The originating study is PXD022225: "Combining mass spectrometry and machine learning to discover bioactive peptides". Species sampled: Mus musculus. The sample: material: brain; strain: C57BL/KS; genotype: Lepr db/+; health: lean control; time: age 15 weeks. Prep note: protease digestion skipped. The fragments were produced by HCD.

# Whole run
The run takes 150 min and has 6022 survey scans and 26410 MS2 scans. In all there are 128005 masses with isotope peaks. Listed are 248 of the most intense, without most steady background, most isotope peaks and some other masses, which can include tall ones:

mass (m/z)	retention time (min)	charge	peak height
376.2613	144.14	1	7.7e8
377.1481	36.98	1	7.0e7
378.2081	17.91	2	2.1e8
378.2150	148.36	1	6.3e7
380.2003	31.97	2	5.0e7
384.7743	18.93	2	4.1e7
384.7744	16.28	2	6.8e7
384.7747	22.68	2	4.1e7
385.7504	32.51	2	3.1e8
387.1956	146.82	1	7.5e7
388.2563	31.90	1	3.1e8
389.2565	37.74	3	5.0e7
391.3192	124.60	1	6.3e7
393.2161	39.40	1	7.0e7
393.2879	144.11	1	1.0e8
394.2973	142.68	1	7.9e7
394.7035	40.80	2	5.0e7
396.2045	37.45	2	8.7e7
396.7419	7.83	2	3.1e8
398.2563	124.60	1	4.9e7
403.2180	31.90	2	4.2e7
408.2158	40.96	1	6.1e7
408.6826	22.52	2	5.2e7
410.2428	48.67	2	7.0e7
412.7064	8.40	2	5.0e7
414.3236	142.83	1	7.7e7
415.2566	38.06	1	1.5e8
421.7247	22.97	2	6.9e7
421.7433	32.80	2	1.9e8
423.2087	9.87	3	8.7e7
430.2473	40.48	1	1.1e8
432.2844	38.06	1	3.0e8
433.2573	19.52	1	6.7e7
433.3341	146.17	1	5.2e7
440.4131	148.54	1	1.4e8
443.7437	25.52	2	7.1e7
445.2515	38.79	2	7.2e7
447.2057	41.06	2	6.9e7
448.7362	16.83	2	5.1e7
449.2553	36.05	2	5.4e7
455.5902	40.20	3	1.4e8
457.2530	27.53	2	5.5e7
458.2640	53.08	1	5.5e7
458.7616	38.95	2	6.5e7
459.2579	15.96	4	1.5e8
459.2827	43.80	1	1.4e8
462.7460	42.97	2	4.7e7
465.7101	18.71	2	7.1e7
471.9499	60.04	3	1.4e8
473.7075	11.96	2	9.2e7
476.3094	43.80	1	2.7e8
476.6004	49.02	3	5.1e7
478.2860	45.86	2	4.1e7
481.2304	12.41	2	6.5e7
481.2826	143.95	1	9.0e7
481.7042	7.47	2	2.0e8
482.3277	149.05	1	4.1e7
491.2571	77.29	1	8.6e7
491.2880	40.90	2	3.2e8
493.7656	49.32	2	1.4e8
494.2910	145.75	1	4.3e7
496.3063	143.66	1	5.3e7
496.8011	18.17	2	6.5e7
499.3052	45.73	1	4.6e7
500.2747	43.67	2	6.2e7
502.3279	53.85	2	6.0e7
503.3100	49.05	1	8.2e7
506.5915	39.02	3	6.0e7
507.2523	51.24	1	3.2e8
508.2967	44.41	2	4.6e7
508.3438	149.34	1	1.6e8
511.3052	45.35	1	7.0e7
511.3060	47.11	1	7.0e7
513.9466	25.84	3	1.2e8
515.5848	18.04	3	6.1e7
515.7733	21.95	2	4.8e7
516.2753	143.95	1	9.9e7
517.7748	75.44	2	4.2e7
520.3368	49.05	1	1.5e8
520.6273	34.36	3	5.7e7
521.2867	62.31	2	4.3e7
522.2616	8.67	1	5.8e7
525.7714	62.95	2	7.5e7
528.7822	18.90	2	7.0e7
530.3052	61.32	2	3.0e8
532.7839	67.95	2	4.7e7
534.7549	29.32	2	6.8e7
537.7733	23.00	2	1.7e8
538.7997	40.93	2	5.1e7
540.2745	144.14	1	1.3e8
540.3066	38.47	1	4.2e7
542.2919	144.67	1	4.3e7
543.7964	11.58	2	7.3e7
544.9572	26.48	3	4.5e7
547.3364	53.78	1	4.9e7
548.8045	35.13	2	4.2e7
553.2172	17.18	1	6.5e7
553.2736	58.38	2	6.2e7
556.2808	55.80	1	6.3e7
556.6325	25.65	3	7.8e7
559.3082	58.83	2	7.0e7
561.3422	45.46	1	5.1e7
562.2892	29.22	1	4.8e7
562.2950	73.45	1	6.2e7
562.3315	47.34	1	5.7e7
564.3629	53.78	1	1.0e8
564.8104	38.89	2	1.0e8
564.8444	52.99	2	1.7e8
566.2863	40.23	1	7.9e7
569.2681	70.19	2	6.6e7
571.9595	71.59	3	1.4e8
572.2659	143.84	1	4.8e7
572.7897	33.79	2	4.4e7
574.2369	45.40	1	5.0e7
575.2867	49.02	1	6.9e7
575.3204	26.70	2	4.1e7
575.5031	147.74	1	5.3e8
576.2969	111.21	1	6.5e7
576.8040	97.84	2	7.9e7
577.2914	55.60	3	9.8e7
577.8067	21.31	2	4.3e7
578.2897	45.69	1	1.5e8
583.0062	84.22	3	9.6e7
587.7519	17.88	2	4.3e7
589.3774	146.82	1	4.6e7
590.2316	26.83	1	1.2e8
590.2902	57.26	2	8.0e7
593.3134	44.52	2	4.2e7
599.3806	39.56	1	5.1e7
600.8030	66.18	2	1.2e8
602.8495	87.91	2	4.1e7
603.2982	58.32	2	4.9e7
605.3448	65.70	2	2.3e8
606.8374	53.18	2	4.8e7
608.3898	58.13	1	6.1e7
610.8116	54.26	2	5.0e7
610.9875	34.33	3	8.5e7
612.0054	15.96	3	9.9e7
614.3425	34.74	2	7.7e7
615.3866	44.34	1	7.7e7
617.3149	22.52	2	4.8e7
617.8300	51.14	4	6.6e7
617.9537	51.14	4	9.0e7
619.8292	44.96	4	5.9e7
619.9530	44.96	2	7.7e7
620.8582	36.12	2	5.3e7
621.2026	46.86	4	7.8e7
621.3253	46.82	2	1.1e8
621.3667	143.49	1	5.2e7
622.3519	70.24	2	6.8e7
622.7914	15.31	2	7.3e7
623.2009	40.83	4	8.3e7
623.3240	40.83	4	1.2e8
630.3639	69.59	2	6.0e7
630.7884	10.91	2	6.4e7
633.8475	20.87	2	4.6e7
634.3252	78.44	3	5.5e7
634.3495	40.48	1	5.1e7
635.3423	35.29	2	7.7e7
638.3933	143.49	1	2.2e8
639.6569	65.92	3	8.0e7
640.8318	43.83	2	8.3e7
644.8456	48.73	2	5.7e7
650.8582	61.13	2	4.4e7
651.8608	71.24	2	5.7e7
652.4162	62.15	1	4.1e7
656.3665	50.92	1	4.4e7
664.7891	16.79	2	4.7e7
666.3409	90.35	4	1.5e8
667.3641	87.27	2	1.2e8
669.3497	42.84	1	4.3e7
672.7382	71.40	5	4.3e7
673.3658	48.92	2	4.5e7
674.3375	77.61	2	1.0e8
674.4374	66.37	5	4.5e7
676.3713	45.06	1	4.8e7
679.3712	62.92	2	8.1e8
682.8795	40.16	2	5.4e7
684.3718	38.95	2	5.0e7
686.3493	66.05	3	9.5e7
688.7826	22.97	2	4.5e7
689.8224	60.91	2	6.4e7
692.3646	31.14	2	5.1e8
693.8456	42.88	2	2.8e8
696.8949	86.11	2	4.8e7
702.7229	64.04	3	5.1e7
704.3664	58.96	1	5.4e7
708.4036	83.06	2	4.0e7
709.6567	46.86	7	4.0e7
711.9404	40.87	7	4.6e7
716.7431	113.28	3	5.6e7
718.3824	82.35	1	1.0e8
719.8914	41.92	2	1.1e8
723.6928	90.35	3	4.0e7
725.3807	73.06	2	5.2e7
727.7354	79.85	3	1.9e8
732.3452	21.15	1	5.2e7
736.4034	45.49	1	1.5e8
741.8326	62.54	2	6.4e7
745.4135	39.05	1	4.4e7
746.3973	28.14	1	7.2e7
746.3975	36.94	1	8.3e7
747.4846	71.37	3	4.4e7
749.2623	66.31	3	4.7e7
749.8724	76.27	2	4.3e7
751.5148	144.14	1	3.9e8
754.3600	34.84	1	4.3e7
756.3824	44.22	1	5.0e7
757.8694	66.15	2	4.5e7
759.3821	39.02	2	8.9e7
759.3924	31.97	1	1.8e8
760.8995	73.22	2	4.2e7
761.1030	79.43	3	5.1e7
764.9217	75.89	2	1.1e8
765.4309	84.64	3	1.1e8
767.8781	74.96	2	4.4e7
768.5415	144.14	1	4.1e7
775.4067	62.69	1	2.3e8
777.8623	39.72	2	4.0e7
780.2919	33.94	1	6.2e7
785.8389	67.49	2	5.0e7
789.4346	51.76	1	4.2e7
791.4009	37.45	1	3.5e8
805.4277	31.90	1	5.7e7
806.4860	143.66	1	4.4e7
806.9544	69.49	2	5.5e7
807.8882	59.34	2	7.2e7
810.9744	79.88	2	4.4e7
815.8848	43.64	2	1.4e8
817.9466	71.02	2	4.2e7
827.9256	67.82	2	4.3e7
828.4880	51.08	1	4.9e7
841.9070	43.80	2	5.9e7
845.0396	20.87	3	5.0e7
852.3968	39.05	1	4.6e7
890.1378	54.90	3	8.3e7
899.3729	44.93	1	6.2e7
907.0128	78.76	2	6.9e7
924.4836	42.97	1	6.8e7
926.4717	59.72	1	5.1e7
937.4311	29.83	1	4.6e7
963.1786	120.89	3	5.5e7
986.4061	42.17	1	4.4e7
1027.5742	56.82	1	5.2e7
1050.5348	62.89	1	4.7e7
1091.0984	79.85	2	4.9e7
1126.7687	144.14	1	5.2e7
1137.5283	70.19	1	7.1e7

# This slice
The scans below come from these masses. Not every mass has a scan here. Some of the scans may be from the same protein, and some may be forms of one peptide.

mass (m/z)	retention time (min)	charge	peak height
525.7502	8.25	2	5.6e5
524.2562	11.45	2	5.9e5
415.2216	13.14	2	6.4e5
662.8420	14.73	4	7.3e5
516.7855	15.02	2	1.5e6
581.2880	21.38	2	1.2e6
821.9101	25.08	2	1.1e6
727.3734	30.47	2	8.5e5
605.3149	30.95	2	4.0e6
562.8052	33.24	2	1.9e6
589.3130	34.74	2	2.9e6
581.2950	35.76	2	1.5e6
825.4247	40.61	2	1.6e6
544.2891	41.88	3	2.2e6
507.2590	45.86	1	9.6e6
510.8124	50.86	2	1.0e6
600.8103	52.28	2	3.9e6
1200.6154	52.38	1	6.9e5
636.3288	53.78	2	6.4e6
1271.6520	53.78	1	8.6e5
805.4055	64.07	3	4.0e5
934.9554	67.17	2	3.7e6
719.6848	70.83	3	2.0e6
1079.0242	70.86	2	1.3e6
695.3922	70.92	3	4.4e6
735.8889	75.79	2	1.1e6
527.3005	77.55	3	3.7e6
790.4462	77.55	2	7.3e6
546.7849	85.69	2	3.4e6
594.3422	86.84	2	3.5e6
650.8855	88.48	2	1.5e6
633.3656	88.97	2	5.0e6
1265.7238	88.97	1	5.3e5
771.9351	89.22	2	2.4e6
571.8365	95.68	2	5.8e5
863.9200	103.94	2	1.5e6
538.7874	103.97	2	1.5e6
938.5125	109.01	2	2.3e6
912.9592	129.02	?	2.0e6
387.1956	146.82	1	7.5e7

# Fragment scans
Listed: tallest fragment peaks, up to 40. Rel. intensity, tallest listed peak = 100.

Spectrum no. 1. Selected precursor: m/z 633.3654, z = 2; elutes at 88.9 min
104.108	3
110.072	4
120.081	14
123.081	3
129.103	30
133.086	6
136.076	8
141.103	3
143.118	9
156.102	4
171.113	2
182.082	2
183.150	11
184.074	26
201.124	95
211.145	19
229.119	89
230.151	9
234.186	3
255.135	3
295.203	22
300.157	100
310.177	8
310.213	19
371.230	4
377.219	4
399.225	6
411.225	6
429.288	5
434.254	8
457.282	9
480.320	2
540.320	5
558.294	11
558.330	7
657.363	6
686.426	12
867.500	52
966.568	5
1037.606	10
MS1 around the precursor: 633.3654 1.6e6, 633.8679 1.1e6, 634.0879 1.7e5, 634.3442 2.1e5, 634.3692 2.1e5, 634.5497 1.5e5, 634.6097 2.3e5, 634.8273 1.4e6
Interpretation: DIAVPLVFTKY
P(correct): 99%
Runners-up: -
Source protein: Microtubule-associated protein 6 (Map6, Q7TSJ2)
Peak labels:
| m/z | ion |
|---|---|
| 120.081 | imm(F) |
| 136.076 | imm(Y) |
| 143.118 | internal AV-CO |
| 171.113 | internal AV |
| 182.082 | y1 |
| 183.150 | internal PL-CO |
| 201.124 | a2 |
| 211.145 | internal PL |
| 229.119 | b2 |
| 230.151 | internal TK |
| 300.157 | b3 |
| 310.177 | y2 |
| 310.213 | internal VPL |
| 371.230 | a4 |
| 377.219 | internal FTK |
| 399.225 | b4 |
| 411.225 | y3 |
| 434.254 | y7 2+ |
| 457.282 | internal PLVF |
| 558.294 | y4 |
| 558.330 | internal PLVFT |
| 657.363 | y5 |
| 686.426 | internal PLVFTK |
| 867.500 | y7 |
| 966.568 | y8 |
| 1037.606 | y9 |

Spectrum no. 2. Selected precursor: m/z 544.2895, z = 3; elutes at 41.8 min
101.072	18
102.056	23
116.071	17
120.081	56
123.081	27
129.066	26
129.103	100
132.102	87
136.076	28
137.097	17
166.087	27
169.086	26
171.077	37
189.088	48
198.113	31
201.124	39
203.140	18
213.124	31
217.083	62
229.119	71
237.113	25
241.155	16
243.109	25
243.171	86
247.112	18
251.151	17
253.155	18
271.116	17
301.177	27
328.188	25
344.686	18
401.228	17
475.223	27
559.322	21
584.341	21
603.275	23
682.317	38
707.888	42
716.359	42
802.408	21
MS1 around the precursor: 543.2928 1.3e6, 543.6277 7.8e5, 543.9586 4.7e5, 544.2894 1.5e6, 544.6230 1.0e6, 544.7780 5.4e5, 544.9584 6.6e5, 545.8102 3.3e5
Interpretation: TDTERLIGDAAKNQV
P(correct): 90%
Runners-up: -
Source protein: Heat shock cognate 71 kDa protein (Hspa8, P63017) (or a close relative)
Peak labels:
| m/z | ion |
|---|---|
| 101.072 | imm(Q) |
| 102.056 | imm(E) |
| 189.088 | a2 |
| 217.083 | b2 |
| 229.119 | y2-NH3 |
| 559.322 | y5 |
| 603.275 | b5 |
| 707.888 | y13 2+ |
| 716.359 | b6 |
| 802.408 | y8 |

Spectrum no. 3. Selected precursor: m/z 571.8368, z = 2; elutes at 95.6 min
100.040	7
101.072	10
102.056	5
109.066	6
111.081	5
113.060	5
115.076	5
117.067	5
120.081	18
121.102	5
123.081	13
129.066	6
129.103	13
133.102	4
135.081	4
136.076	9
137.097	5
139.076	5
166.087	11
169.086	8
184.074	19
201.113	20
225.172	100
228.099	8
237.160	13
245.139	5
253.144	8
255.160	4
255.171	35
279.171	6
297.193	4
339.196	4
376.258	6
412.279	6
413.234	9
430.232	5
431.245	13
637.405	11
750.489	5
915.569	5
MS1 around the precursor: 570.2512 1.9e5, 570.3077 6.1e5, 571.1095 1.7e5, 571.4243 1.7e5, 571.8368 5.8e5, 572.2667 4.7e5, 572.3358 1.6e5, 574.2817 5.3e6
Interpretation: [Acetyl]-GQPAKVLQLF
P(correct): 55%
Runners-up: another sequence or form [45%]
Source protein: Complex III assembly factor LYRM7 (Lyrm7, Q9DA03), if the peptide is right
Peak labels:
| m/z | ion |
|---|---|
| 100.040 | b1 |
| 101.072 | imm(Q) |
| 120.081 | imm(F) |
| 166.087 | y1 |
| 228.099 | b2 |
| 279.171 | y2 |
| 915.569 | y8 |

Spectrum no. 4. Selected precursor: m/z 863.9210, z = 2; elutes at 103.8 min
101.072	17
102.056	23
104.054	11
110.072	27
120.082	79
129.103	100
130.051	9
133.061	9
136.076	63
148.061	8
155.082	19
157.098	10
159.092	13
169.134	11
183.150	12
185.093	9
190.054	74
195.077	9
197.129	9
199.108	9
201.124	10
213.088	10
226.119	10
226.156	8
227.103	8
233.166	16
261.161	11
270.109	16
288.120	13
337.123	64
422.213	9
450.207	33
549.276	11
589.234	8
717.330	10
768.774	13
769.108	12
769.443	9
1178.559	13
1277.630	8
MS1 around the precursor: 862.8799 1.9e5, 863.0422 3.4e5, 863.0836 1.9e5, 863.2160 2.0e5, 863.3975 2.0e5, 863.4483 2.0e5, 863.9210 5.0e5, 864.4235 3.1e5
Interpretation: [Acetyl]-M[Oxidation]FLVNSFLKGGGGGGGGGG
P(correct): 90%
Runners-up: -
Source protein: Calpain small subunit 1 (Capns1, O88456)
Peak labels:
| m/z | ion |
|---|---|
| 104.054 | imm(M) |
| 120.082 | imm(F) |
| 133.061 | y2 |
| 190.054 | b1 |
| 233.166 | internal FL-CO |
| 261.161 | internal FL |
| 337.123 | b2 |
| 422.213 | a3 |
| 450.207 | b3 |
| 549.276 | b4 |
| 589.234 | y10 |
| 717.330 | y11 |
| 1178.559 | y15 |
| 1277.630 | y16 |

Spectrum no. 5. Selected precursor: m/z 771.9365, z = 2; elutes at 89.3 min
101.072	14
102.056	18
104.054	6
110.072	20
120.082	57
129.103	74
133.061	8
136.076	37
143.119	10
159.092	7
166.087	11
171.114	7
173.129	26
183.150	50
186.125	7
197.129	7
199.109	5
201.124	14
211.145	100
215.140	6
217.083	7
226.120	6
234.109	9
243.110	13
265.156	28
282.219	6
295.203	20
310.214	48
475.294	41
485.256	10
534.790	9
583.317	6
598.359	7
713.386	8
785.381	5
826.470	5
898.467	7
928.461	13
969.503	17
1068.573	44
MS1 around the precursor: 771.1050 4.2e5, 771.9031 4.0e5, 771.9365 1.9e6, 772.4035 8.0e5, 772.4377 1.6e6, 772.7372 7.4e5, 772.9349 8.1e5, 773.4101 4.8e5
Interpretation: NQLDKADIAVPLVF
P(correct): 99%
Runners-up: -
Source protein: Microtubule-associated protein 6 (Map6, Q7TSJ2)
Peak labels:
| m/z | ion |
|---|---|
| 101.072 | imm(Q) |
| 120.082 | imm(F) |
| 166.087 | y1 |
| 243.110 | b2 |
| 265.156 | y2 |
| 310.214 | internal VPL |
| 475.294 | y4 |
| 485.256 | b9 2+ |
| 534.790 | b10 2+ |
| 583.317 | b11 2+ |
| 785.381 | b7 |
| 898.467 | b8 |
| 969.503 | b9 |
| 1068.573 | b10 |

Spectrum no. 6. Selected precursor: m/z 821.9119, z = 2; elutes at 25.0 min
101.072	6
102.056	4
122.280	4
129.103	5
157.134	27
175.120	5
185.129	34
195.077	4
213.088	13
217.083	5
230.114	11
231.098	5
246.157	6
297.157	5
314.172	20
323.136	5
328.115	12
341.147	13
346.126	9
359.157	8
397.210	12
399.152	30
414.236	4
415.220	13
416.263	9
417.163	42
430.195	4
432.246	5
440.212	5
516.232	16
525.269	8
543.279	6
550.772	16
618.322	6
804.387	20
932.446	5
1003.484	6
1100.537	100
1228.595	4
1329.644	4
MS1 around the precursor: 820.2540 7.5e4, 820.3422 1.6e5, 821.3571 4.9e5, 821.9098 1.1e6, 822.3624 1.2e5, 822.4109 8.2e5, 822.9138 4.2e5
Interpretation: AIETQPAQGESDAVAR
P(correct): 99%
Runners-up: -
Source protein: Microtubule-associated protein 6 (Map6, Q7TSJ2)
Peak labels:
| m/z | ion |
|---|---|
| 101.072 | imm(Q) |
| 102.056 | imm(E) |
| 157.134 | a2 |
| 175.120 | y1 |
| 185.129 | b2 |
| 213.088 | internal ET-H2O |
| 217.083 | internal ES |
| 230.114 | internal TQ |
| 231.098 | internal ET |
| 246.157 | y2 |
| 297.157 | internal QPA |
| 314.172 | b3 |
| 341.147 | internal ETQ-H2O |
| 359.157 | internal ETQ |
| 397.210 | b4-H2O |
| 415.220 | b4 |
| 416.263 | y4 |
| 525.269 | b5-H2O |
| 543.279 | b5 |
| 550.772 | y11 2+ |
| 618.322 | y6 |
| 804.387 | y8 |
| 932.446 | y9 |
| 1003.484 | y10 |
| 1100.537 | y11 |
| 1228.595 | y12 |
| 1329.644 | y13 |

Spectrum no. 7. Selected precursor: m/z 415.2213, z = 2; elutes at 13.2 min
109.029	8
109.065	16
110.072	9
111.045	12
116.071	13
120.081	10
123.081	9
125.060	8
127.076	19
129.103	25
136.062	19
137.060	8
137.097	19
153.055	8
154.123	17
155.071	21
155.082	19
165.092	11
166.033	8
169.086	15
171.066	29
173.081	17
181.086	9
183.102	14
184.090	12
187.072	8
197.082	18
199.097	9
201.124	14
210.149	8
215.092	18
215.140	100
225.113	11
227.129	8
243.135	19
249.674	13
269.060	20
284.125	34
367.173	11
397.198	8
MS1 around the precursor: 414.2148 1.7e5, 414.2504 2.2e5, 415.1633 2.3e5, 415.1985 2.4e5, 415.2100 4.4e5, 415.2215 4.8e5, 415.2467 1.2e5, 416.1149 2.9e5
Interpretation: KGGGGGGGGGGL-[Amidated]
P(correct): 60%
Runners-up: another sequence or form [40%]
Source protein: Calpain small subunit 1 (Capns1, O88456), if the peptide is right
Peak labels:
| m/z | ion |
|---|---|
| 199.097 | b6-NH3 2+ |

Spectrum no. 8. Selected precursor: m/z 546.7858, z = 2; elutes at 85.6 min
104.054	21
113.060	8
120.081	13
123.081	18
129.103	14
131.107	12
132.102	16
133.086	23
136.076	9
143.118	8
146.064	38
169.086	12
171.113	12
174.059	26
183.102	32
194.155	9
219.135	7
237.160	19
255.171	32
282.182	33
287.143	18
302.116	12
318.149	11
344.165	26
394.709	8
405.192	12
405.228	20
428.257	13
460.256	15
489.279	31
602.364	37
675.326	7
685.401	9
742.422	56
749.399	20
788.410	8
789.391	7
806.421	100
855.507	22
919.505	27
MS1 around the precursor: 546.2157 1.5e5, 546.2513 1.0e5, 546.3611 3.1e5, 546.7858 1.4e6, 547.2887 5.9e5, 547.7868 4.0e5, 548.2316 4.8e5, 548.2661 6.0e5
Interpretation: [Acetyl]-MLGM[Oxidation]IRNSL
P(correct): 99%
Runners-up: -
Source protein: Heme-binding protein 1 (Hebp1, Q9R257)
Peak labels:
| m/z | ion |
|---|---|
| 104.054 | imm(M) |
| 132.102 | y1 |
| 143.118 | internal LG-CO |
| 146.064 | a1 |
| 171.113 | internal LG |
| 174.059 | b1 |
| 219.135 | y2 |
| 287.143 | b2 |
| 318.149 | internal LGM[Oxidation] |
| 344.165 | b3 |
| 394.709 | y7-H2O 2+ |
| 428.257 | y8-CH4SO 2+ |
| 460.256 | y8 2+ |
| 489.279 | y4 |
| 602.364 | y5 |
| 685.401 | y6-CH4SO |
| 742.422 | y7-CH4SO |
| 749.399 | y6 |
| 788.410 | y7-H2O |
| 789.391 | y7-NH3 |
| 806.421 | y7 |
| 855.507 | y8-CH4SO |
| 919.505 | y8 |

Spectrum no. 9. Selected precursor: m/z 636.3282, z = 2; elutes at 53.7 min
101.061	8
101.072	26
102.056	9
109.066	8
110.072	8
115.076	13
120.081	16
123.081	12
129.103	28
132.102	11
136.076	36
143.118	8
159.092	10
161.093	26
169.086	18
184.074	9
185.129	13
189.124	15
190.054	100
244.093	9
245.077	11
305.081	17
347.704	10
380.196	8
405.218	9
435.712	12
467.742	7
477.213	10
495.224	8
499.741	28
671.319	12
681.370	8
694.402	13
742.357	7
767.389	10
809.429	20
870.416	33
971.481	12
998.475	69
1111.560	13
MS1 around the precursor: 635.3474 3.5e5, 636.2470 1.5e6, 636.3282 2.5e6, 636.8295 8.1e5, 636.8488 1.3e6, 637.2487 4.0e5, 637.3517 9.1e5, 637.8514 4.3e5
Interpretation: [Acetyl]-M[Oxidation]DPLRAQQLAA
P(correct): 99%
Runners-up: -
Source protein: Mitochondrial import inner membrane translocase subunit Tim10 (Timm10, P62073)
Peak labels:
| m/z | ion |
|---|---|
| 101.072 | imm(Q) |
| 161.093 | y2 |
| 185.129 | internal LA |
| 190.054 | b1 |
| 305.081 | b2 |
| 435.712 | b7 2+ |
| 499.741 | b8 2+ |
| 671.319 | b5 |
| 694.402 | internal PLRAQQ |
| 742.357 | b6 |
| 870.416 | b7 |
| 998.475 | b8 |
| 1111.560 | b9 |

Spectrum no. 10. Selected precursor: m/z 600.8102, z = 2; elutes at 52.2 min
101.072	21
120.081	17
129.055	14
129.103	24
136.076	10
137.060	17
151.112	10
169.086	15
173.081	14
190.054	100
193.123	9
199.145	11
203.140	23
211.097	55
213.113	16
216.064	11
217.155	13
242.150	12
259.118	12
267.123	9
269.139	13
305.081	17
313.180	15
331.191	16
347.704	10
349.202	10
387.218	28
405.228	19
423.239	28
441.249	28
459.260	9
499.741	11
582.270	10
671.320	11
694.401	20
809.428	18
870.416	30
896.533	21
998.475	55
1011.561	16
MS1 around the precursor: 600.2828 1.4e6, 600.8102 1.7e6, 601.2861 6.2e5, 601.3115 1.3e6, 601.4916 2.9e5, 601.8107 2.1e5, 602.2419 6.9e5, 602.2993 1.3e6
Against scan 9, this peptide measures about 71.04 Da lighter. Recurring here: scan 9's b1, b2, b5, b7, b8 and b8 2+.
Interpretation: [Acetyl]-M[Oxidation]DPLRAQQLA
P(correct): 99%
Runners-up: -
Source protein: Mitochondrial import inner membrane translocase subunit Tim10 (Timm10, P62073)
Peak labels:
| m/z | ion |
|---|---|
| 101.072 | imm(Q) |
| 190.054 | b1 |
| 203.140 | y2 |
| 305.081 | b2 |
| 441.249 | y4-H2O |
| 459.260 | y4 |
| 499.741 | b8 2+ |
| 671.320 | b5 |
| 694.401 | internal PLRAQQ |
| 870.416 | b7 |
| 896.533 | y8 |
| 998.475 | b8 |
| 1011.561 | y9 |

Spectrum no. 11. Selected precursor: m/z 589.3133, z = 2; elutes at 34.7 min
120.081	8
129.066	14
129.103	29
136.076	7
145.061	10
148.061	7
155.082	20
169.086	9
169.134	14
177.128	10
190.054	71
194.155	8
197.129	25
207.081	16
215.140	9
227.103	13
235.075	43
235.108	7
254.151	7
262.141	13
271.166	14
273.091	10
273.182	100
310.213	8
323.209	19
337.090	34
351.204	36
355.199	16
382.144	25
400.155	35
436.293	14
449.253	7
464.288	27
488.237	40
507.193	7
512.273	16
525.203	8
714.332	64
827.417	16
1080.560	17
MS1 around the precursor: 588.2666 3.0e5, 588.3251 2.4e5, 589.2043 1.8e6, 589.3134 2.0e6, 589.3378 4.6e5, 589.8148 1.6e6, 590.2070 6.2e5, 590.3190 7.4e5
Interpretation: PGPVIPEPEKD
P(correct): 99%
Runners-up: -
Source protein: Microtubule-associated protein 6 (Map6, Q7TSJ2)
Peak labels:
| m/z | ion |
|---|---|
| 155.082 | b2 |
| 254.151 | internal GPV |
| 262.141 | y2 |
| 310.213 | internal PVI |
| 323.209 | a4 |
| 351.204 | b4 |
| 355.199 | internal PEK |
| 436.293 | a5 |
| 464.288 | b5 |
| 488.237 | y4 |
| 512.273 | y9 2+ |
| 714.332 | y6 |
| 827.417 | y7 |
| 1080.560 | y10 |

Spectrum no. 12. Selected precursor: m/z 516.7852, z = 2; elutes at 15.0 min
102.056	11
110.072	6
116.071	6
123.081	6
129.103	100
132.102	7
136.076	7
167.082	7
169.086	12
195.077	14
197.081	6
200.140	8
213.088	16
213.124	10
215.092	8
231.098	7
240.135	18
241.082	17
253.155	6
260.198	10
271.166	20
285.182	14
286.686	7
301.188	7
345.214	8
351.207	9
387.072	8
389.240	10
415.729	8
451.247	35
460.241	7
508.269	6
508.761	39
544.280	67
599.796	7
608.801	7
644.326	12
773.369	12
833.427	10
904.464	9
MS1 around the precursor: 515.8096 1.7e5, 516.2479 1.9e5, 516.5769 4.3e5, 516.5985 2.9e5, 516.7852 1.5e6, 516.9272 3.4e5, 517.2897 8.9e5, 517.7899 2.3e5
Interpretation: KATVEDEKL
P(correct): 99%
Runners-up: -
Source protein: Heat shock cognate 71 kDa protein (Hspa8, P63017)
Peak labels:
| m/z | ion |
|---|---|
| 102.056 | imm(E) |
| 132.102 | y1 |
| 200.140 | b2 |
| 260.198 | y2 |
| 301.188 | b3 |
| 389.240 | y3 |
| 508.269 | precursor-NH3 2+ |
| 644.326 | b6 |
| 773.369 | b7 |
| 833.427 | y7 |
| 904.464 | y8 |

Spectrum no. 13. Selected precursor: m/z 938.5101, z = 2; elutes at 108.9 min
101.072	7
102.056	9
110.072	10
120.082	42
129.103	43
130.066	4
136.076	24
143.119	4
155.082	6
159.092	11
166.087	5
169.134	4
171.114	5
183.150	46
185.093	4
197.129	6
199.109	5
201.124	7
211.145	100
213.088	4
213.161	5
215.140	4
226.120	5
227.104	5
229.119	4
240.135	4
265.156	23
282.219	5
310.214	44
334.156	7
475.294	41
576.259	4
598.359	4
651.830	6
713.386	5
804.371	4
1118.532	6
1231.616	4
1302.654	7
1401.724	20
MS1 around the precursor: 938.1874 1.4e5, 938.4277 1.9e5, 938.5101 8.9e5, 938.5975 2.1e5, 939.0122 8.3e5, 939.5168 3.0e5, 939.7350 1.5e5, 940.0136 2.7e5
Against scan 5, this peptide measures about 333.15 Da heavier. Recurring here: that scan's y1, y2 and y4. Shifted by that mass, divided by the ion's charge: that scan's b2 to 576.259 (b4 here), b7 to 1118.532 (b9 here), b8 to 1231.616 (b10 here), b9 to 1302.654 (b11 here), b9 2+ to 651.830 (b11 2+ here).
Interpretation: FWNQLDKADIAVPLVF
P(correct): 99%
Runners-up: -
Source protein: Microtubule-associated protein 6 (Map6, Q7TSJ2)
Peak labels:
| m/z | ion |
|---|---|
| 101.072 | imm(Q) |
| 120.082 | imm(F) |
| 159.092 | imm(W) |
| 166.087 | y1 |
| 265.156 | y2 |
| 310.214 | internal VPL |
| 334.156 | b2 |
| 475.294 | y4 |
| 576.259 | b4 |
| 651.830 | b11 2+ |
| 804.371 | b6 |
| 1118.532 | b9 |
| 1231.616 | b10 |
| 1302.654 | b11 |
| 1401.724 | b12 |

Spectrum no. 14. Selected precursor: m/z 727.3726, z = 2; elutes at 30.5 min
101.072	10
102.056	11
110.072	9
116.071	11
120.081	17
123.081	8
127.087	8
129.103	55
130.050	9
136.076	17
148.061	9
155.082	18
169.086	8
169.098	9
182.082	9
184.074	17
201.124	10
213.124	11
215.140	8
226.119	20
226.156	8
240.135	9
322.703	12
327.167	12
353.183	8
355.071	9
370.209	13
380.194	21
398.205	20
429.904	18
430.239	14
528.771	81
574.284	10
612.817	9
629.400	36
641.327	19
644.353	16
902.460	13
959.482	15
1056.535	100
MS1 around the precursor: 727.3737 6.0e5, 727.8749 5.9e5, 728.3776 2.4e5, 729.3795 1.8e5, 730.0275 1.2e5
Interpretation: ATGPAPGPSVDRETV
P(correct): 90%
Runners-up: -
Source protein: Microtubule-associated protein 6 (Map6, Q7TSJ2)
Peak labels:
| m/z | ion |
|---|---|
| 102.056 | imm(E) |
| 155.082 | b2-H2O |
| 169.098 | internal PA |
| 201.124 | y2-H2O |
| 226.119 | internal GPA |
| 327.167 | b4 |
| 370.209 | a5 |
| 380.194 | b5-H2O |
| 398.205 | b5 |
| 528.771 | y10 2+ |
| 612.817 | y12 2+ |
| 641.327 | y13 2+ |
| 902.460 | y8 |
| 959.482 | y9 |
| 1056.535 | y10 |

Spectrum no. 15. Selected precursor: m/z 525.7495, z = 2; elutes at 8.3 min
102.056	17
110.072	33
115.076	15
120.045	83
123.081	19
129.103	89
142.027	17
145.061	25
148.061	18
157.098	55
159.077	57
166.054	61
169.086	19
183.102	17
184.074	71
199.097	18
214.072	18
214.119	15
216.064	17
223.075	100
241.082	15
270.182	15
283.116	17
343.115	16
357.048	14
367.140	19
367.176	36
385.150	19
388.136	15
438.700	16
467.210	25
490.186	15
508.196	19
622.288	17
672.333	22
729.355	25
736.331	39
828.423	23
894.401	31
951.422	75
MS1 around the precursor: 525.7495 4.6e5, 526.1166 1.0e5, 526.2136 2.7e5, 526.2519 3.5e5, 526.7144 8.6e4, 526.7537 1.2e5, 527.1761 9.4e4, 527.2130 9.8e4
Interpretation: VGGTNDKGVGM[Oxidation]
P(correct): 99%
Runners-up: -
Source protein: Heme-binding protein 1 (Hebp1, Q9R257)
Peak labels:
| m/z | ion |
|---|---|
| 102.056 | y1-CH4SO |
| 129.103 | a2 |
| 157.098 | b2 |
| 159.077 | y2-CH4SO |
| 166.054 | y1 |
| 214.119 | b3 |
| 223.075 | y2 |
| 438.700 | y9-H2O 2+ |
| 467.210 | y10-H2O 2+ |
| 622.288 | y6 |
| 672.333 | b7 |
| 729.355 | b8 |
| 736.331 | y7 |
| 828.423 | b9 |
| 894.401 | y9 |
| 951.422 | y10 |

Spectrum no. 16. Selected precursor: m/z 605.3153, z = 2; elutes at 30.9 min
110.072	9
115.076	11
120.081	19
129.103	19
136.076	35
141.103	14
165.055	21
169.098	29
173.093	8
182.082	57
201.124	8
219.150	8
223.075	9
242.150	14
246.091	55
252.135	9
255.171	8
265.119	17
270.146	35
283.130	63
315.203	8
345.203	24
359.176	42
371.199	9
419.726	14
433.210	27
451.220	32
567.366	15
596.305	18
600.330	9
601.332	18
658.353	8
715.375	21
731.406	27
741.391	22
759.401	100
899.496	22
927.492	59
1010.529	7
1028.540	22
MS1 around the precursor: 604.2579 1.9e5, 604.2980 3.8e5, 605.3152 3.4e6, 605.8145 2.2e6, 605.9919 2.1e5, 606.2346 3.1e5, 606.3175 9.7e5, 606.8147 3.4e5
Interpretation: RTTLEGTPATY
P(correct): 99%
Runners-up: -
Source protein: Heme-binding protein 1 (Hebp1, Q9R257)
Peak labels:
| m/z | ion |
|---|---|
| 136.076 | imm(Y) |
| 141.103 | internal PA-CO |
| 169.098 | internal PA |
| 173.093 | internal AT |
| 182.082 | y1 |
| 252.135 | internal TPA-H2O |
| 265.119 | y2-H2O |
| 270.146 | internal TPA |
| 283.130 | y2 |
| 371.199 | b7-H2O 2+ |
| 419.726 | b8-H2O 2+ |
| 433.210 | y4-H2O |
| 451.220 | y4 |
| 596.305 | precursor-H2O 2+ |
| 601.332 | b5 |
| 658.353 | b6 |
| 731.406 | a7 |
| 741.391 | b7-H2O |
| 759.401 | b7 |
| 899.496 | a9 |
| 927.492 | b9 |
| 1010.529 | b10-H2O |
| 1028.540 | b10 |

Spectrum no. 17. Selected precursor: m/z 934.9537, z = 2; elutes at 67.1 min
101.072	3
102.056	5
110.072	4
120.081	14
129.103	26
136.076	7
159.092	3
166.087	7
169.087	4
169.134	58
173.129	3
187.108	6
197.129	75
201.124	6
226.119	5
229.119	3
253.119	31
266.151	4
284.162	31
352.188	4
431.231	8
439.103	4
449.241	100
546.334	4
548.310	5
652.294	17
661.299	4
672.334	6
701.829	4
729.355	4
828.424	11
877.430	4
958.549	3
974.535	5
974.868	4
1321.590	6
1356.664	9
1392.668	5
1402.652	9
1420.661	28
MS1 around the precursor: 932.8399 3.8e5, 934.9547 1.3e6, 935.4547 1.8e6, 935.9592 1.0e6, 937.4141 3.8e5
Against scan 15, this peptide measures about 818.41 Da heavier. Recurring here: scan 15's b7, b8 and b9.
Interpretation: VGGTNDKGVGM[Oxidation]GMTVPVSF
P(correct): 50%
Runners-up: VGGTNDKGVGMGM[Oxidation]TVPVSF [35%]
The doubt is over which residue is modified.
Source protein: Heme-binding protein 1 (Hebp1, Q9R257)
Peak labels for the leading candidate:
| m/z | ion |
|---|---|
| 120.081 | imm(F) |
| 129.103 | a2 |
| 166.087 | y1 |
| 169.134 | internal VP-CO |
| 173.129 | internal TV-CO |
| 187.108 | internal VS |
| 197.129 | internal VP |
| 201.124 | internal TV |
| 253.119 | y2 |
| 266.151 | internal PVS-H2O |
| 284.162 | internal PVS |
| 352.188 | y3 |
| 431.231 | y4-H2O |
| 449.241 | y4 |
| 548.310 | y5 |
| 652.294 | b14-H2O 2+ |
| 661.299 | b14 2+ |
| 672.334 | b7 |
| 701.829 | b15-H2O 2+ |
| 729.355 | b8 |
| 828.424 | b9 |
| 1321.590 | b14 |
| 1356.664 | b15-CH4SO |
| 1392.668 | a15 |
| 1402.652 | b15-H2O |
| 1420.661 | b15 |

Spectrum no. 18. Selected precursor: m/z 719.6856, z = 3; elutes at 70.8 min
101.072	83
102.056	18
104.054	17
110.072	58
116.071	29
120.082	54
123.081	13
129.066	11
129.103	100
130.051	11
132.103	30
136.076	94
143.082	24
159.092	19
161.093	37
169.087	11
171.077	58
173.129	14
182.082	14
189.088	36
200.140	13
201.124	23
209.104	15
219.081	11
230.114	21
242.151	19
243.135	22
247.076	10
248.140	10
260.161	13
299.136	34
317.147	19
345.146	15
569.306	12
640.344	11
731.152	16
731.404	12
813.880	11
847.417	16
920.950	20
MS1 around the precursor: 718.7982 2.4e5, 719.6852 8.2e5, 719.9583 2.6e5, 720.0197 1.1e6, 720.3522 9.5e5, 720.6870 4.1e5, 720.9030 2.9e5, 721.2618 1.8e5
Interpretation: STQFGGYAKEADYVAHATQL
P(correct): 90%
Runners-up: -
Source protein: Heme-binding protein 1 (Hebp1, Q9R257)
Peak labels:
| m/z | ion |
|---|---|
| 101.072 | imm(Q) |
| 102.056 | imm(E) |
| 110.072 | imm(H) |
| 120.082 | imm(F) |
| 132.103 | y1 |
| 136.076 | imm(Y) |
| 161.093 | a2 |
| 171.077 | b2-H2O |
| 189.088 | b2 |
| 200.140 | internal AK |
| 209.104 | internal AH |
| 230.114 | internal TQ |
| 242.151 | y2-H2O |
| 243.135 | y2-NH3 |
| 260.161 | y2 |
| 299.136 | b3-H2O |
| 317.147 | b3 |
| 569.306 | y5 |
| 640.344 | y6 |
| 847.417 | y16 2+ |
| 920.950 | y17 2+ |

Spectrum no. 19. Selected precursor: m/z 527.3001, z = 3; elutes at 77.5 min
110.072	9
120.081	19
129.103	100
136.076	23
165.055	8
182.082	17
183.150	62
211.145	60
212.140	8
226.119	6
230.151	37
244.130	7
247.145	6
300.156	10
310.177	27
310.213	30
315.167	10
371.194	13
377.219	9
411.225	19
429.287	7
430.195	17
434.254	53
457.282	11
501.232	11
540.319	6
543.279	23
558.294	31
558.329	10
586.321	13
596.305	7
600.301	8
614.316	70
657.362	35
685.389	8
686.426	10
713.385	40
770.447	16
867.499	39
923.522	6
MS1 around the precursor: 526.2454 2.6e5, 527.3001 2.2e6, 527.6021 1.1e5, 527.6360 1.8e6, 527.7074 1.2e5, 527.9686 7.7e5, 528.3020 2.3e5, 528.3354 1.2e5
Compared with scan 1, this peptide measures about 314.16 Da heavier. Shared peaks include scan 1's y1, y2, y3, y4, y5, y7 and y7 2+. Shifted by that mass: scan 1's b2 to 543.279 (b5 here), b3 to 614.316 (b6 here), b4 to 713.385 (b7 here).
Interpretation: DKADIAVPLVFTKY
P(correct): 99%
Runners-up: -
Source protein: Microtubule-associated protein 6 (Map6, Q7TSJ2)
Peak labels:
| m/z | ion |
|---|---|
| 120.081 | imm(F) |
| 136.076 | imm(Y) |
| 182.082 | y1 |
| 183.150 | internal PL-CO |
| 211.145 | internal PL |
| 212.140 | internal TK-H2O |
| 226.119 | b2-H2O |
| 230.151 | internal TK |
| 244.130 | b2 |
| 247.145 | internal VF |
| 300.156 | internal ADI |
| 310.177 | y2 |
| 310.213 | internal VPL |
| 315.167 | b3 |
| 371.194 | internal ADIA |
| 377.219 | internal FTK |
| 411.225 | y3 |
| 430.195 | b4 |
| 434.254 | y7 2+ |
| 457.282 | internal PLVF |
| 543.279 | b5 |
| 558.294 | y4 |
| 558.329 | internal PLVFT |
| 586.321 | a6 |
| 596.305 | b6-H2O |
| 614.316 | b6 |
| 657.362 | y5 |
| 685.389 | a7 |
| 686.426 | internal PLVFTK |
| 713.385 | b7 |
| 770.447 | y6 |
| 867.499 | y7 |
| 923.522 | b9 |

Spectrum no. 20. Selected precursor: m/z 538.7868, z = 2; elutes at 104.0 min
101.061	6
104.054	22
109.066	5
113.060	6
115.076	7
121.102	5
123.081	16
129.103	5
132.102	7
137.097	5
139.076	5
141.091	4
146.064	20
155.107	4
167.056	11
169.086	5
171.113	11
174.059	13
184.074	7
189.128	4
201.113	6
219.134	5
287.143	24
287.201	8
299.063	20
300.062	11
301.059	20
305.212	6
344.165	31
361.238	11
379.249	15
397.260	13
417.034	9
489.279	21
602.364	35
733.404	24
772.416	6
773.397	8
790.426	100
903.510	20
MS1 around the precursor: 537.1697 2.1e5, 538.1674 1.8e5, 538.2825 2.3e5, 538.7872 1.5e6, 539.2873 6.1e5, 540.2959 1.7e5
Against scan 8, the neutral mass is about 16.00 Da lighter. The peaks in common include scan 8's b1, b2, b3, y1, y2, y4 and y5. Moved by the same mass: scan 8's y6 to 733.404, y7 to 790.426, y8 to 903.510.
Interpretation: [Acetyl]-MLGMIRNSL
P(correct): 99%
Runners-up: -
Source protein: Heme-binding protein 1 (Hebp1, Q9R257)
Peak labels:
| m/z | ion |
|---|---|
| 104.054 | imm(M) |
| 132.102 | y1 |
| 146.064 | a1 |
| 171.113 | internal LG |
| 174.059 | b1 |
| 219.134 | y2 |
| 287.143 | b2 |
| 344.165 | b3 |
| 489.279 | y4 |
| 602.364 | y5 |
| 733.404 | y6 |
| 772.416 | y7-H2O |
| 773.397 | y7-NH3 |
| 790.426 | y7 |
| 903.510 | y8 |

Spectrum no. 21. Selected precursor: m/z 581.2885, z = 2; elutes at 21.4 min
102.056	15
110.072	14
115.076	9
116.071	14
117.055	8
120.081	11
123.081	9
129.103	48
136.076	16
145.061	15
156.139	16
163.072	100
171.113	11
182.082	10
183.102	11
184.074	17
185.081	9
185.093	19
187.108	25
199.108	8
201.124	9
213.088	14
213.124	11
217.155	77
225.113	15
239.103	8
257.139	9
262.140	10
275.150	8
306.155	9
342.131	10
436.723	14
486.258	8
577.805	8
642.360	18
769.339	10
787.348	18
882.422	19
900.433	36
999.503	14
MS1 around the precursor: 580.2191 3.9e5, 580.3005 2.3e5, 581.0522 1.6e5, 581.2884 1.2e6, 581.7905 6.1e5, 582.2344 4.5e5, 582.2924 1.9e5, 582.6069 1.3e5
Interpretation: DPESKETIVSG
P(correct): 99%
Runners-up: -
Source protein: Elongation factor G, mitochondrial (Gfm1, Q8K0D5)
Peak labels:
| m/z | ion |
|---|---|
| 102.056 | imm(E) |
| 145.061 | y2-H2O |
| 163.072 | y2 |
| 185.093 | a2 |
| 213.088 | b2 |
| 262.140 | y3 |
| 342.131 | b3 |
| 769.339 | b7-H2O |
| 787.348 | b7 |
| 882.422 | b8-H2O |
| 900.433 | b8 |
| 999.503 | b9 |

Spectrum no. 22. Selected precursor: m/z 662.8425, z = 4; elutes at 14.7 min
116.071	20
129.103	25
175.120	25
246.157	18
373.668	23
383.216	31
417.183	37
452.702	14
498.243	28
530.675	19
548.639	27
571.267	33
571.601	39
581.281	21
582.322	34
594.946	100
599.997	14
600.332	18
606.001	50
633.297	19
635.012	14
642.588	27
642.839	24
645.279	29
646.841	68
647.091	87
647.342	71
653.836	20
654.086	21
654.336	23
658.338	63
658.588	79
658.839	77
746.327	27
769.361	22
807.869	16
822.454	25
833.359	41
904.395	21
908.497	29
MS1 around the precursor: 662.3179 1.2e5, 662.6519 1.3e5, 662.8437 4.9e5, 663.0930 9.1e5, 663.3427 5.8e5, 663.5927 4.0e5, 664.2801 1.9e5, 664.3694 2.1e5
Interpretation: no reliable match

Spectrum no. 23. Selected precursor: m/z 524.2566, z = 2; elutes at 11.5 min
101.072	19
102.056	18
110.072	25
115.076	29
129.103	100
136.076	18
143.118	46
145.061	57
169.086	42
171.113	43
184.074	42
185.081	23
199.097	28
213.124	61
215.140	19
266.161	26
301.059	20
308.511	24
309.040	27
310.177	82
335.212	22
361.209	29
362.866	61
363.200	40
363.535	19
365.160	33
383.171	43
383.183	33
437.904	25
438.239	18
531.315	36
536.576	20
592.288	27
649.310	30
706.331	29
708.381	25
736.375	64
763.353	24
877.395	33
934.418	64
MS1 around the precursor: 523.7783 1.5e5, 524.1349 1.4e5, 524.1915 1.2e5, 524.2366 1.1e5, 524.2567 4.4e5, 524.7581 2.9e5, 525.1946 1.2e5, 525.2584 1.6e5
Interpretation: LGGGGGGGGTAMR
P(correct): 99%
Runners-up: -
Source protein: Calpain small subunit 1 (Capns1, O88456)
Peak labels:
| m/z | ion |
|---|---|
| 143.118 | a2 |
| 171.113 | b2 |
| 592.288 | y6 |
| 649.310 | y7 |
| 706.331 | y8 |
| 763.353 | y9 |
| 877.395 | y11 |
| 934.418 | y12 |

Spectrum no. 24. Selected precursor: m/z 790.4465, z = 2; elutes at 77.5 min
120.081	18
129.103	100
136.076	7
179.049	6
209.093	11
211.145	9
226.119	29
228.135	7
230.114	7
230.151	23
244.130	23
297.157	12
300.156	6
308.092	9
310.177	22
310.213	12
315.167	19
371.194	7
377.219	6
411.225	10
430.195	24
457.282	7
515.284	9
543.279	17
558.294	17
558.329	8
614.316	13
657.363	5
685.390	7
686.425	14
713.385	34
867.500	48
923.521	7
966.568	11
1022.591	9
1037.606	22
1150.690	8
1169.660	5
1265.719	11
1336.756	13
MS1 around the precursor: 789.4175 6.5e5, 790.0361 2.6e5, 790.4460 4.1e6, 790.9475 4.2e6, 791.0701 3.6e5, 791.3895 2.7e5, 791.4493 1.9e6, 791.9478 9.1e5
The same neutral mass as scan 19, in a different charge state and at about the same time. Shared peaks include scan 19's b6, b7, b9, y2, y3, y4, y5 and y7.
Interpretation: DKADIAVPLVFTKY
P(correct): 99%
Runners-up: -
Source protein: Microtubule-associated protein 6 (Map6, Q7TSJ2)
Peak labels:
| m/z | ion |
|---|---|
| 120.081 | imm(F) |
| 136.076 | imm(Y) |
| 211.145 | internal PL |
| 226.119 | b2-H2O |
| 230.151 | internal TK |
| 244.130 | b2 |
| 297.157 | b3-H2O |
| 300.156 | internal ADI |
| 310.177 | y2 |
| 310.213 | internal VPL |
| 315.167 | b3 |
| 371.194 | internal ADIA |
| 377.219 | internal FTK |
| 411.225 | y3 |
| 430.195 | b4 |
| 457.282 | internal PLVF |
| 515.284 | a5 |
| 543.279 | b5 |
| 558.294 | y4 |
| 558.329 | internal PLVFT |
| 614.316 | b6 |
| 657.363 | y5 |
| 685.390 | a7 |
| 686.425 | internal PLVFTK |
| 713.385 | b7 |
| 867.500 | y7 |
| 923.521 | b9 |
| 966.568 | y8 |
| 1022.591 | b10 |
| 1037.606 | y9 |
| 1150.690 | y10 |
| 1169.660 | b11 |
| 1265.719 | y11 |
| 1336.756 | y12 |

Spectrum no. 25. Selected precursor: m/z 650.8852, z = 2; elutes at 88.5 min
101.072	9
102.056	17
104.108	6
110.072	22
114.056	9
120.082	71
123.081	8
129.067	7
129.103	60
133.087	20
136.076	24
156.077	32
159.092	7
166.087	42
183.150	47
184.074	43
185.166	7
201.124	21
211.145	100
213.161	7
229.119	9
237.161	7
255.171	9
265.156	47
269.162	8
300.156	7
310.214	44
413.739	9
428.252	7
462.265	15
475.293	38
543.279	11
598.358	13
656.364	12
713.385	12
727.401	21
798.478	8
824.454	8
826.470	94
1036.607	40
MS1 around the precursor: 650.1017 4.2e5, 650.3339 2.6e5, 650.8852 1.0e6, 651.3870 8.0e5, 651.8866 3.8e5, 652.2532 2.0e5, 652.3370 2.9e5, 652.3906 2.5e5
Relative to scan 5, this peptide measures about 242.10 Da lighter. Recurring here: scan 5's y1, y2 and y4. Shifted by that mass, divided by the ion's charge: that scan's b7 to 543.279 (b5 here), b8 to 656.364 (b6 here), b9 to 727.401 (b7 here), b10 to 826.470 (b8 here), b10 2+ to 413.739 (b8 2+ here).
Interpretation: LDKADIAVPLVF
P(correct): 99%
Runners-up: -
Source protein: Microtubule-associated protein 6 (Map6, Q7TSJ2)
Peak labels:
| m/z | ion |
|---|---|
| 120.082 | imm(F) |
| 166.087 | y1 |
| 183.150 | internal PL-CO |
| 185.166 | internal LV-CO |
| 201.124 | a2 |
| 211.145 | internal PL |
| 213.161 | internal LV |
| 229.119 | b2 |
| 265.156 | y2 |
| 300.156 | internal ADI |
| 310.214 | internal VPL |
| 413.739 | b8 2+ |
| 428.252 | b4 |
| 462.265 | b9 2+ |
| 475.293 | y4 |
| 543.279 | b5 |
| 656.364 | b6 |
| 727.401 | b7 |
| 798.478 | a8 |
| 826.470 | b8 |
| 1036.607 | b10 |

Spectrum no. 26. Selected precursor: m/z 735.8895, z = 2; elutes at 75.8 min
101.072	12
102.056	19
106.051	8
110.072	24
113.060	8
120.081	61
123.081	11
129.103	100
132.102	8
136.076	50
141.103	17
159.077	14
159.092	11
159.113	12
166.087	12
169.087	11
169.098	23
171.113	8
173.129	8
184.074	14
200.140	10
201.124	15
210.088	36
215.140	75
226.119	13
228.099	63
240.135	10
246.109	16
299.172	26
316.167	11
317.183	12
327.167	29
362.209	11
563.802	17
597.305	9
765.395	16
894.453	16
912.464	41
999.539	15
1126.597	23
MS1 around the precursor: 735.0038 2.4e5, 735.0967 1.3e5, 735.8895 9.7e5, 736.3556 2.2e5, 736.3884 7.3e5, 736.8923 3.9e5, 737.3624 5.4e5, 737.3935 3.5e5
Interpretation: ASSVPAFYSAKFPV
P(correct): 90%
Runners-up: -
Source protein: Beta-galactosidase-1-like protein (Glb1l, Q8VC60)
Peak labels:
| m/z | ion |
|---|---|
| 120.081 | imm(F) |
| 136.076 | imm(Y) |
| 159.077 | b2 |
| 215.140 | y2 |
| 228.099 | b3-H2O |
| 246.109 | b3 |
| 316.167 | internal PAF |
| 327.167 | b4-H2O |
| 362.209 | y3 |
| 563.802 | y10 2+ |
| 1126.597 | y10 |

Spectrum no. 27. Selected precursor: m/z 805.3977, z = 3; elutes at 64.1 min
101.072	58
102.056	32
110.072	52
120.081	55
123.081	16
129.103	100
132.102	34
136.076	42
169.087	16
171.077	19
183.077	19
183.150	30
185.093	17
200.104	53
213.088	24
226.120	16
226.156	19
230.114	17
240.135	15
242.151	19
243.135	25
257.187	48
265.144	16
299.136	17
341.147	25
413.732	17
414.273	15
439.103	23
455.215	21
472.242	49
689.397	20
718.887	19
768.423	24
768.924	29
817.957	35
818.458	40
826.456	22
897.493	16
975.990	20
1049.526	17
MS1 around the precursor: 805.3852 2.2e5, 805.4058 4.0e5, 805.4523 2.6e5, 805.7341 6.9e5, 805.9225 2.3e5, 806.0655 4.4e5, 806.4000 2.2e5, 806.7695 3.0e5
Compared with scan 18, this peptide measures about 257.14 Da heavier. Moved by the same mass, divided by the ion's charge: that scan's y5 to 826.456 (y7 here), y6 to 897.493 (y8 here), y16 2+ to 975.990 (y18 2+ here), y17 2+ to 1049.526 (y19 2+ here).
Interpretation: STQFGGYAKEADYVAHATQLRT
P(correct): 60%
Runners-up: another sequence or form [40%]
Source protein: Heme-binding protein 1 (Hebp1, Q9R257), if the peptide is right
Peak labels:
| m/z | ion |
|---|---|
| 101.072 | imm(Q) |
| 102.056 | y1-H2O |
| 110.072 | imm(H) |
| 120.081 | imm(F) |
| 136.076 | imm(Y) |
| 171.077 | b2-H2O |
| 299.136 | b3-H2O |
| 413.732 | y7 2+ |
| 689.397 | y6 |
| 826.456 | y7 |
| 897.493 | y8 |
| 975.990 | y18 2+ |
| 1049.526 | y19 2+ |

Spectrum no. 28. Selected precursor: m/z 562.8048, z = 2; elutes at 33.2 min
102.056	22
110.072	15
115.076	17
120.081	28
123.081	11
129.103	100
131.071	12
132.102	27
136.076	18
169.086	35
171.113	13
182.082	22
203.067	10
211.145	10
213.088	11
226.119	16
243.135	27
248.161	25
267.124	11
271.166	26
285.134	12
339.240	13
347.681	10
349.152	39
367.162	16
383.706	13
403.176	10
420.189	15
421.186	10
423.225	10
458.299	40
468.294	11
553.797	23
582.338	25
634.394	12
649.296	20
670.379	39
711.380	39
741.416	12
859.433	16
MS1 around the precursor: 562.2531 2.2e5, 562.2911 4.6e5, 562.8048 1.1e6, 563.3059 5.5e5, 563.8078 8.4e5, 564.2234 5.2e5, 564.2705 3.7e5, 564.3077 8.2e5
Interpretation: QGPTAPDPLKT
P(correct): 90%
Runners-up: -
Source protein: Microtubule-associated protein 6 (Map6, Q7TSJ2)
Peak labels:
| m/z | ion |
|---|---|
| 102.056 | y1-H2O |
| 248.161 | y2 |
| 339.240 | internal PLK |
| 367.162 | b4-NH3 |
| 423.225 | internal PDPL |
| 458.299 | y4 |
| 553.797 | precursor-H2O 2+ |
| 649.296 | b7-H2O |
| 670.379 | y6 |
| 741.416 | y7 |
| 859.433 | b9-H2O |

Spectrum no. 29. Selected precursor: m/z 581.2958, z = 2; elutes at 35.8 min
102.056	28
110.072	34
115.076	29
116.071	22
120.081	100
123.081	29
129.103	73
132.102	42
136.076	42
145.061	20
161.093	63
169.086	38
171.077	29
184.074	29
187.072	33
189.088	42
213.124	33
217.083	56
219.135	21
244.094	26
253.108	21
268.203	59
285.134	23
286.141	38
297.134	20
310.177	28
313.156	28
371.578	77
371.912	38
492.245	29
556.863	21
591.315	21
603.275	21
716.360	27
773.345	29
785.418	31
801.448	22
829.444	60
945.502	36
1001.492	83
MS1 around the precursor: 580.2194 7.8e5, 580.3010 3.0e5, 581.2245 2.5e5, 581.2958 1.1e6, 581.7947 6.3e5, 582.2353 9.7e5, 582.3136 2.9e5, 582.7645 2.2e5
Relative to scan 2, this peptide measures about 469.27 Da lighter. The peaks in common include that scan's b2, b5 and b6.
Interpretation: TDTERLIGDAA
P(correct): 99%
Runners-up: -
Source protein: Heat shock cognate 71 kDa protein (Hspa8, P63017) (or a close relative)
Peak labels:
| m/z | ion |
|---|---|
| 102.056 | imm(E) |
| 161.093 | y2 |
| 189.088 | a2 |
| 217.083 | b2 |
| 244.094 | internal GDA |
| 286.141 | internal IGD |
| 492.245 | b9-H2O 2+ |
| 603.275 | b5 |
| 716.360 | b6 |
| 801.448 | a7 |
| 829.444 | b7 |
| 945.502 | y9 |
| 1001.492 | b9 |

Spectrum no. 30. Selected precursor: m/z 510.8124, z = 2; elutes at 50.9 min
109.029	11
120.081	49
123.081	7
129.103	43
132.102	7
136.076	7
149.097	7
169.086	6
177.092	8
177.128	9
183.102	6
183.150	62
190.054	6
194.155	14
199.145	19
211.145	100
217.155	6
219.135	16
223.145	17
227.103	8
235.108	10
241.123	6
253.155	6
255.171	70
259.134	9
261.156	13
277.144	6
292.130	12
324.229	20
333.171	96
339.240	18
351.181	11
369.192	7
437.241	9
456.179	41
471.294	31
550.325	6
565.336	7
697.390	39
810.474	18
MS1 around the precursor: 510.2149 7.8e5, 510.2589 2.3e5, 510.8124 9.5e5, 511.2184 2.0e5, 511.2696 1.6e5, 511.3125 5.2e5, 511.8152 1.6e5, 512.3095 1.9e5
Interpretation: PLLPEPLKN
P(correct): 98%
Runners-up: -
Source protein: Microtubule-associated protein 6 (Map6, Q7TSJ2)
Peak labels:
| m/z | ion |
|---|---|
| 183.150 | a2 |
| 211.145 | b2 |
| 261.156 | y2 |
| 324.229 | b3 |
| 339.240 | internal PLK |
| 437.241 | internal LPEP |
| 471.294 | y4 |
| 550.325 | b5 |
| 565.336 | internal PEPLK |
| 697.390 | y6 |
| 810.474 | y7 |

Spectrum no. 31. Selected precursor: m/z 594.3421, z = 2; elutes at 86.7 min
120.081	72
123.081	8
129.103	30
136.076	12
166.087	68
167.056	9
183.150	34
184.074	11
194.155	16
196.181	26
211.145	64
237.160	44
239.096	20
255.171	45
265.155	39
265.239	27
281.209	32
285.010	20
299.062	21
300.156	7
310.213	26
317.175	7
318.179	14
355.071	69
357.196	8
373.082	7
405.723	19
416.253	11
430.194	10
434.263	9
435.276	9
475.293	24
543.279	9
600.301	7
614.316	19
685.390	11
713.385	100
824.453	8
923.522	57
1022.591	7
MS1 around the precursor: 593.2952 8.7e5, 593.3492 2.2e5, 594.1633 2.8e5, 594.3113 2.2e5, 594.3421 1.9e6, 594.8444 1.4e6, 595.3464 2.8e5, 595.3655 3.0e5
Compared with scan 25, the neutral mass is about 113.09 Da lighter. Shared peaks include scan 25's y1, y2 and y4. Moved by the same mass, divided by the ion's charge: that scan's b5 to 430.194 (b4 here), b6 to 543.279 (b5 here), b7 to 614.316 (b6 here), b8 to 713.385 (b7 here), b8 2+ to 357.196 (b7 2+ here).
Interpretation: DKADIAVPLVF
P(correct): 98%
Runners-up: -
Source protein: Microtubule-associated protein 6 (Map6, Q7TSJ2)
Peak labels:
| m/z | ion |
|---|---|
| 120.081 | imm(F) |
| 166.087 | y1 |
| 183.150 | internal PL-CO |
| 211.145 | internal PL |
| 265.155 | y2 |
| 300.156 | internal ADI |
| 310.213 | internal VPL |
| 357.196 | b7 2+ |
| 405.723 | b8 2+ |
| 430.194 | b4 |
| 475.293 | y4 |
| 543.279 | b5 |
| 614.316 | b6 |
| 685.390 | a7 |
| 713.385 | b7 |
| 923.522 | b9 |
| 1022.591 | b10 |

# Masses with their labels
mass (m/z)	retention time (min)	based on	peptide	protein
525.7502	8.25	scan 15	VGGTNDKGVGM[Oxidation]	Hebp1
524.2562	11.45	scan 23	LGGGGGGGGTAMR	Capns1
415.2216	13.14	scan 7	KGGGGGGGGGGL-[Amidated] (uncertain)	Capns1, if the peptide is right
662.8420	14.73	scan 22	no label	-
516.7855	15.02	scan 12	KATVEDEKL	Hspa8
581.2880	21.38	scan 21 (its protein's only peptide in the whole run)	DPESKETIVSG	Gfm1 (rests on one peptide)
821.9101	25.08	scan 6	AIETQPAQGESDAVAR	Map6
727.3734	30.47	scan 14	ATGPAPGPSVDRETV	Map6
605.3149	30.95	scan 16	RTTLEGTPATY	Hebp1
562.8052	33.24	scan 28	QGPTAPDPLKT	Map6
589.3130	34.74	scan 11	PGPVIPEPEKD	Map6
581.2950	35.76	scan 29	TDTERLIGDAA	Hspa8 (or a close relative)
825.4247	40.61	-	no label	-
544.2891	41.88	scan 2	TDTERLIGDAAKNQV	Hspa8 (or a close relative)
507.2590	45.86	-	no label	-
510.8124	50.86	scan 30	PLLPEPLKN	Map6
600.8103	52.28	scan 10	[Acetyl]-M[Oxidation]DPLRAQQLA	Timm10
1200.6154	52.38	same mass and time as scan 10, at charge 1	[Acetyl]-M[Oxidation]DPLRAQQLA	Timm10
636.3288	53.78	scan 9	[Acetyl]-M[Oxidation]DPLRAQQLAA	Timm10
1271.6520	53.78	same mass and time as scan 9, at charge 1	[Acetyl]-M[Oxidation]DPLRAQQLAA	Timm10
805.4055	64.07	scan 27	STQFGGYAKEADYVAHATQLRT (uncertain)	Hebp1, if the peptide is right
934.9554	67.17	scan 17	VGGTNDKGVGM[Oxidation]GMTVPVSF (site uncertain)	Hebp1
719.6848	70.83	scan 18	STQFGGYAKEADYVAHATQL	Hebp1
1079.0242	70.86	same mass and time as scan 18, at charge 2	STQFGGYAKEADYVAHATQL	Hebp1
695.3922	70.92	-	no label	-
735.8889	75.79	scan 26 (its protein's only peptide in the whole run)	ASSVPAFYSAKFPV	Glb1l (rests on one peptide)
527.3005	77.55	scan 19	DKADIAVPLVFTKY	Map6
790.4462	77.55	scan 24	DKADIAVPLVFTKY	Map6
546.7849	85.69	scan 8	[Acetyl]-MLGM[Oxidation]IRNSL	Hebp1
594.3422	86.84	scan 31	DKADIAVPLVF	Map6
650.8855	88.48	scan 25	LDKADIAVPLVF	Map6
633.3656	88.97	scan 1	DIAVPLVFTKY	Map6
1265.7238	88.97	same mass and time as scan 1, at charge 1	DIAVPLVFTKY	Map6
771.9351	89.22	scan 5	NQLDKADIAVPLVF	Map6
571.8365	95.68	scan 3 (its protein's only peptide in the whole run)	[Acetyl]-GQPAKVLQLF (uncertain)	Lyrm7, if the peptide is right (rests on one peptide)
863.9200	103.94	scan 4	[Acetyl]-M[Oxidation]FLVNSFLKGGGGGGGGGG	Capns1
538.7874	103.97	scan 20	[Acetyl]-MLGMIRNSL	Hebp1
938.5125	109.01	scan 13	FWNQLDKADIAVPLVF	Map6
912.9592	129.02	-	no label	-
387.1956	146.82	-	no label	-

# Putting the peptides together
- Scans 1, 5, 6, 11, 13, 14, 19, 24, 25, 28, 30 and 31: 11 peptides of Microtubule-associated protein 6 (Map6, Q7TSJ2). These scans cover residues 15-33, 62-92, 688-696, 719-729 and 864-874 of its 906 residues.
- Scans 2, 12 and 29: 3 peptides of Heat shock cognate 71 kDa protein (Hspa8, P63017). These scans cover residues 45-59 and 550-558 of its 646 residues. 2 of the peptides could also come from a close relative.
- Scans 4 and 23: 2 peptides of Calpain small subunit 1 (Capns1, O88456). These scans cover residues 1-19 and 48-60 of its 268 residues. Scan 7 may belong here too.
- Scans 8, 15, 16, 17, 18 and 20: 5 peptides of Heme-binding protein 1 (Hebp1, Q9R257). These scans cover residues 1-9, 66-84 and 132-162 of its 190 residues. Scan 27 may belong here too.
- Scans 9 and 10: 2 peptides of Mitochondrial import inner membrane translocase subunit Tim10 (Timm10, P62073). These scans cover residues 1-11 of its 90 residues.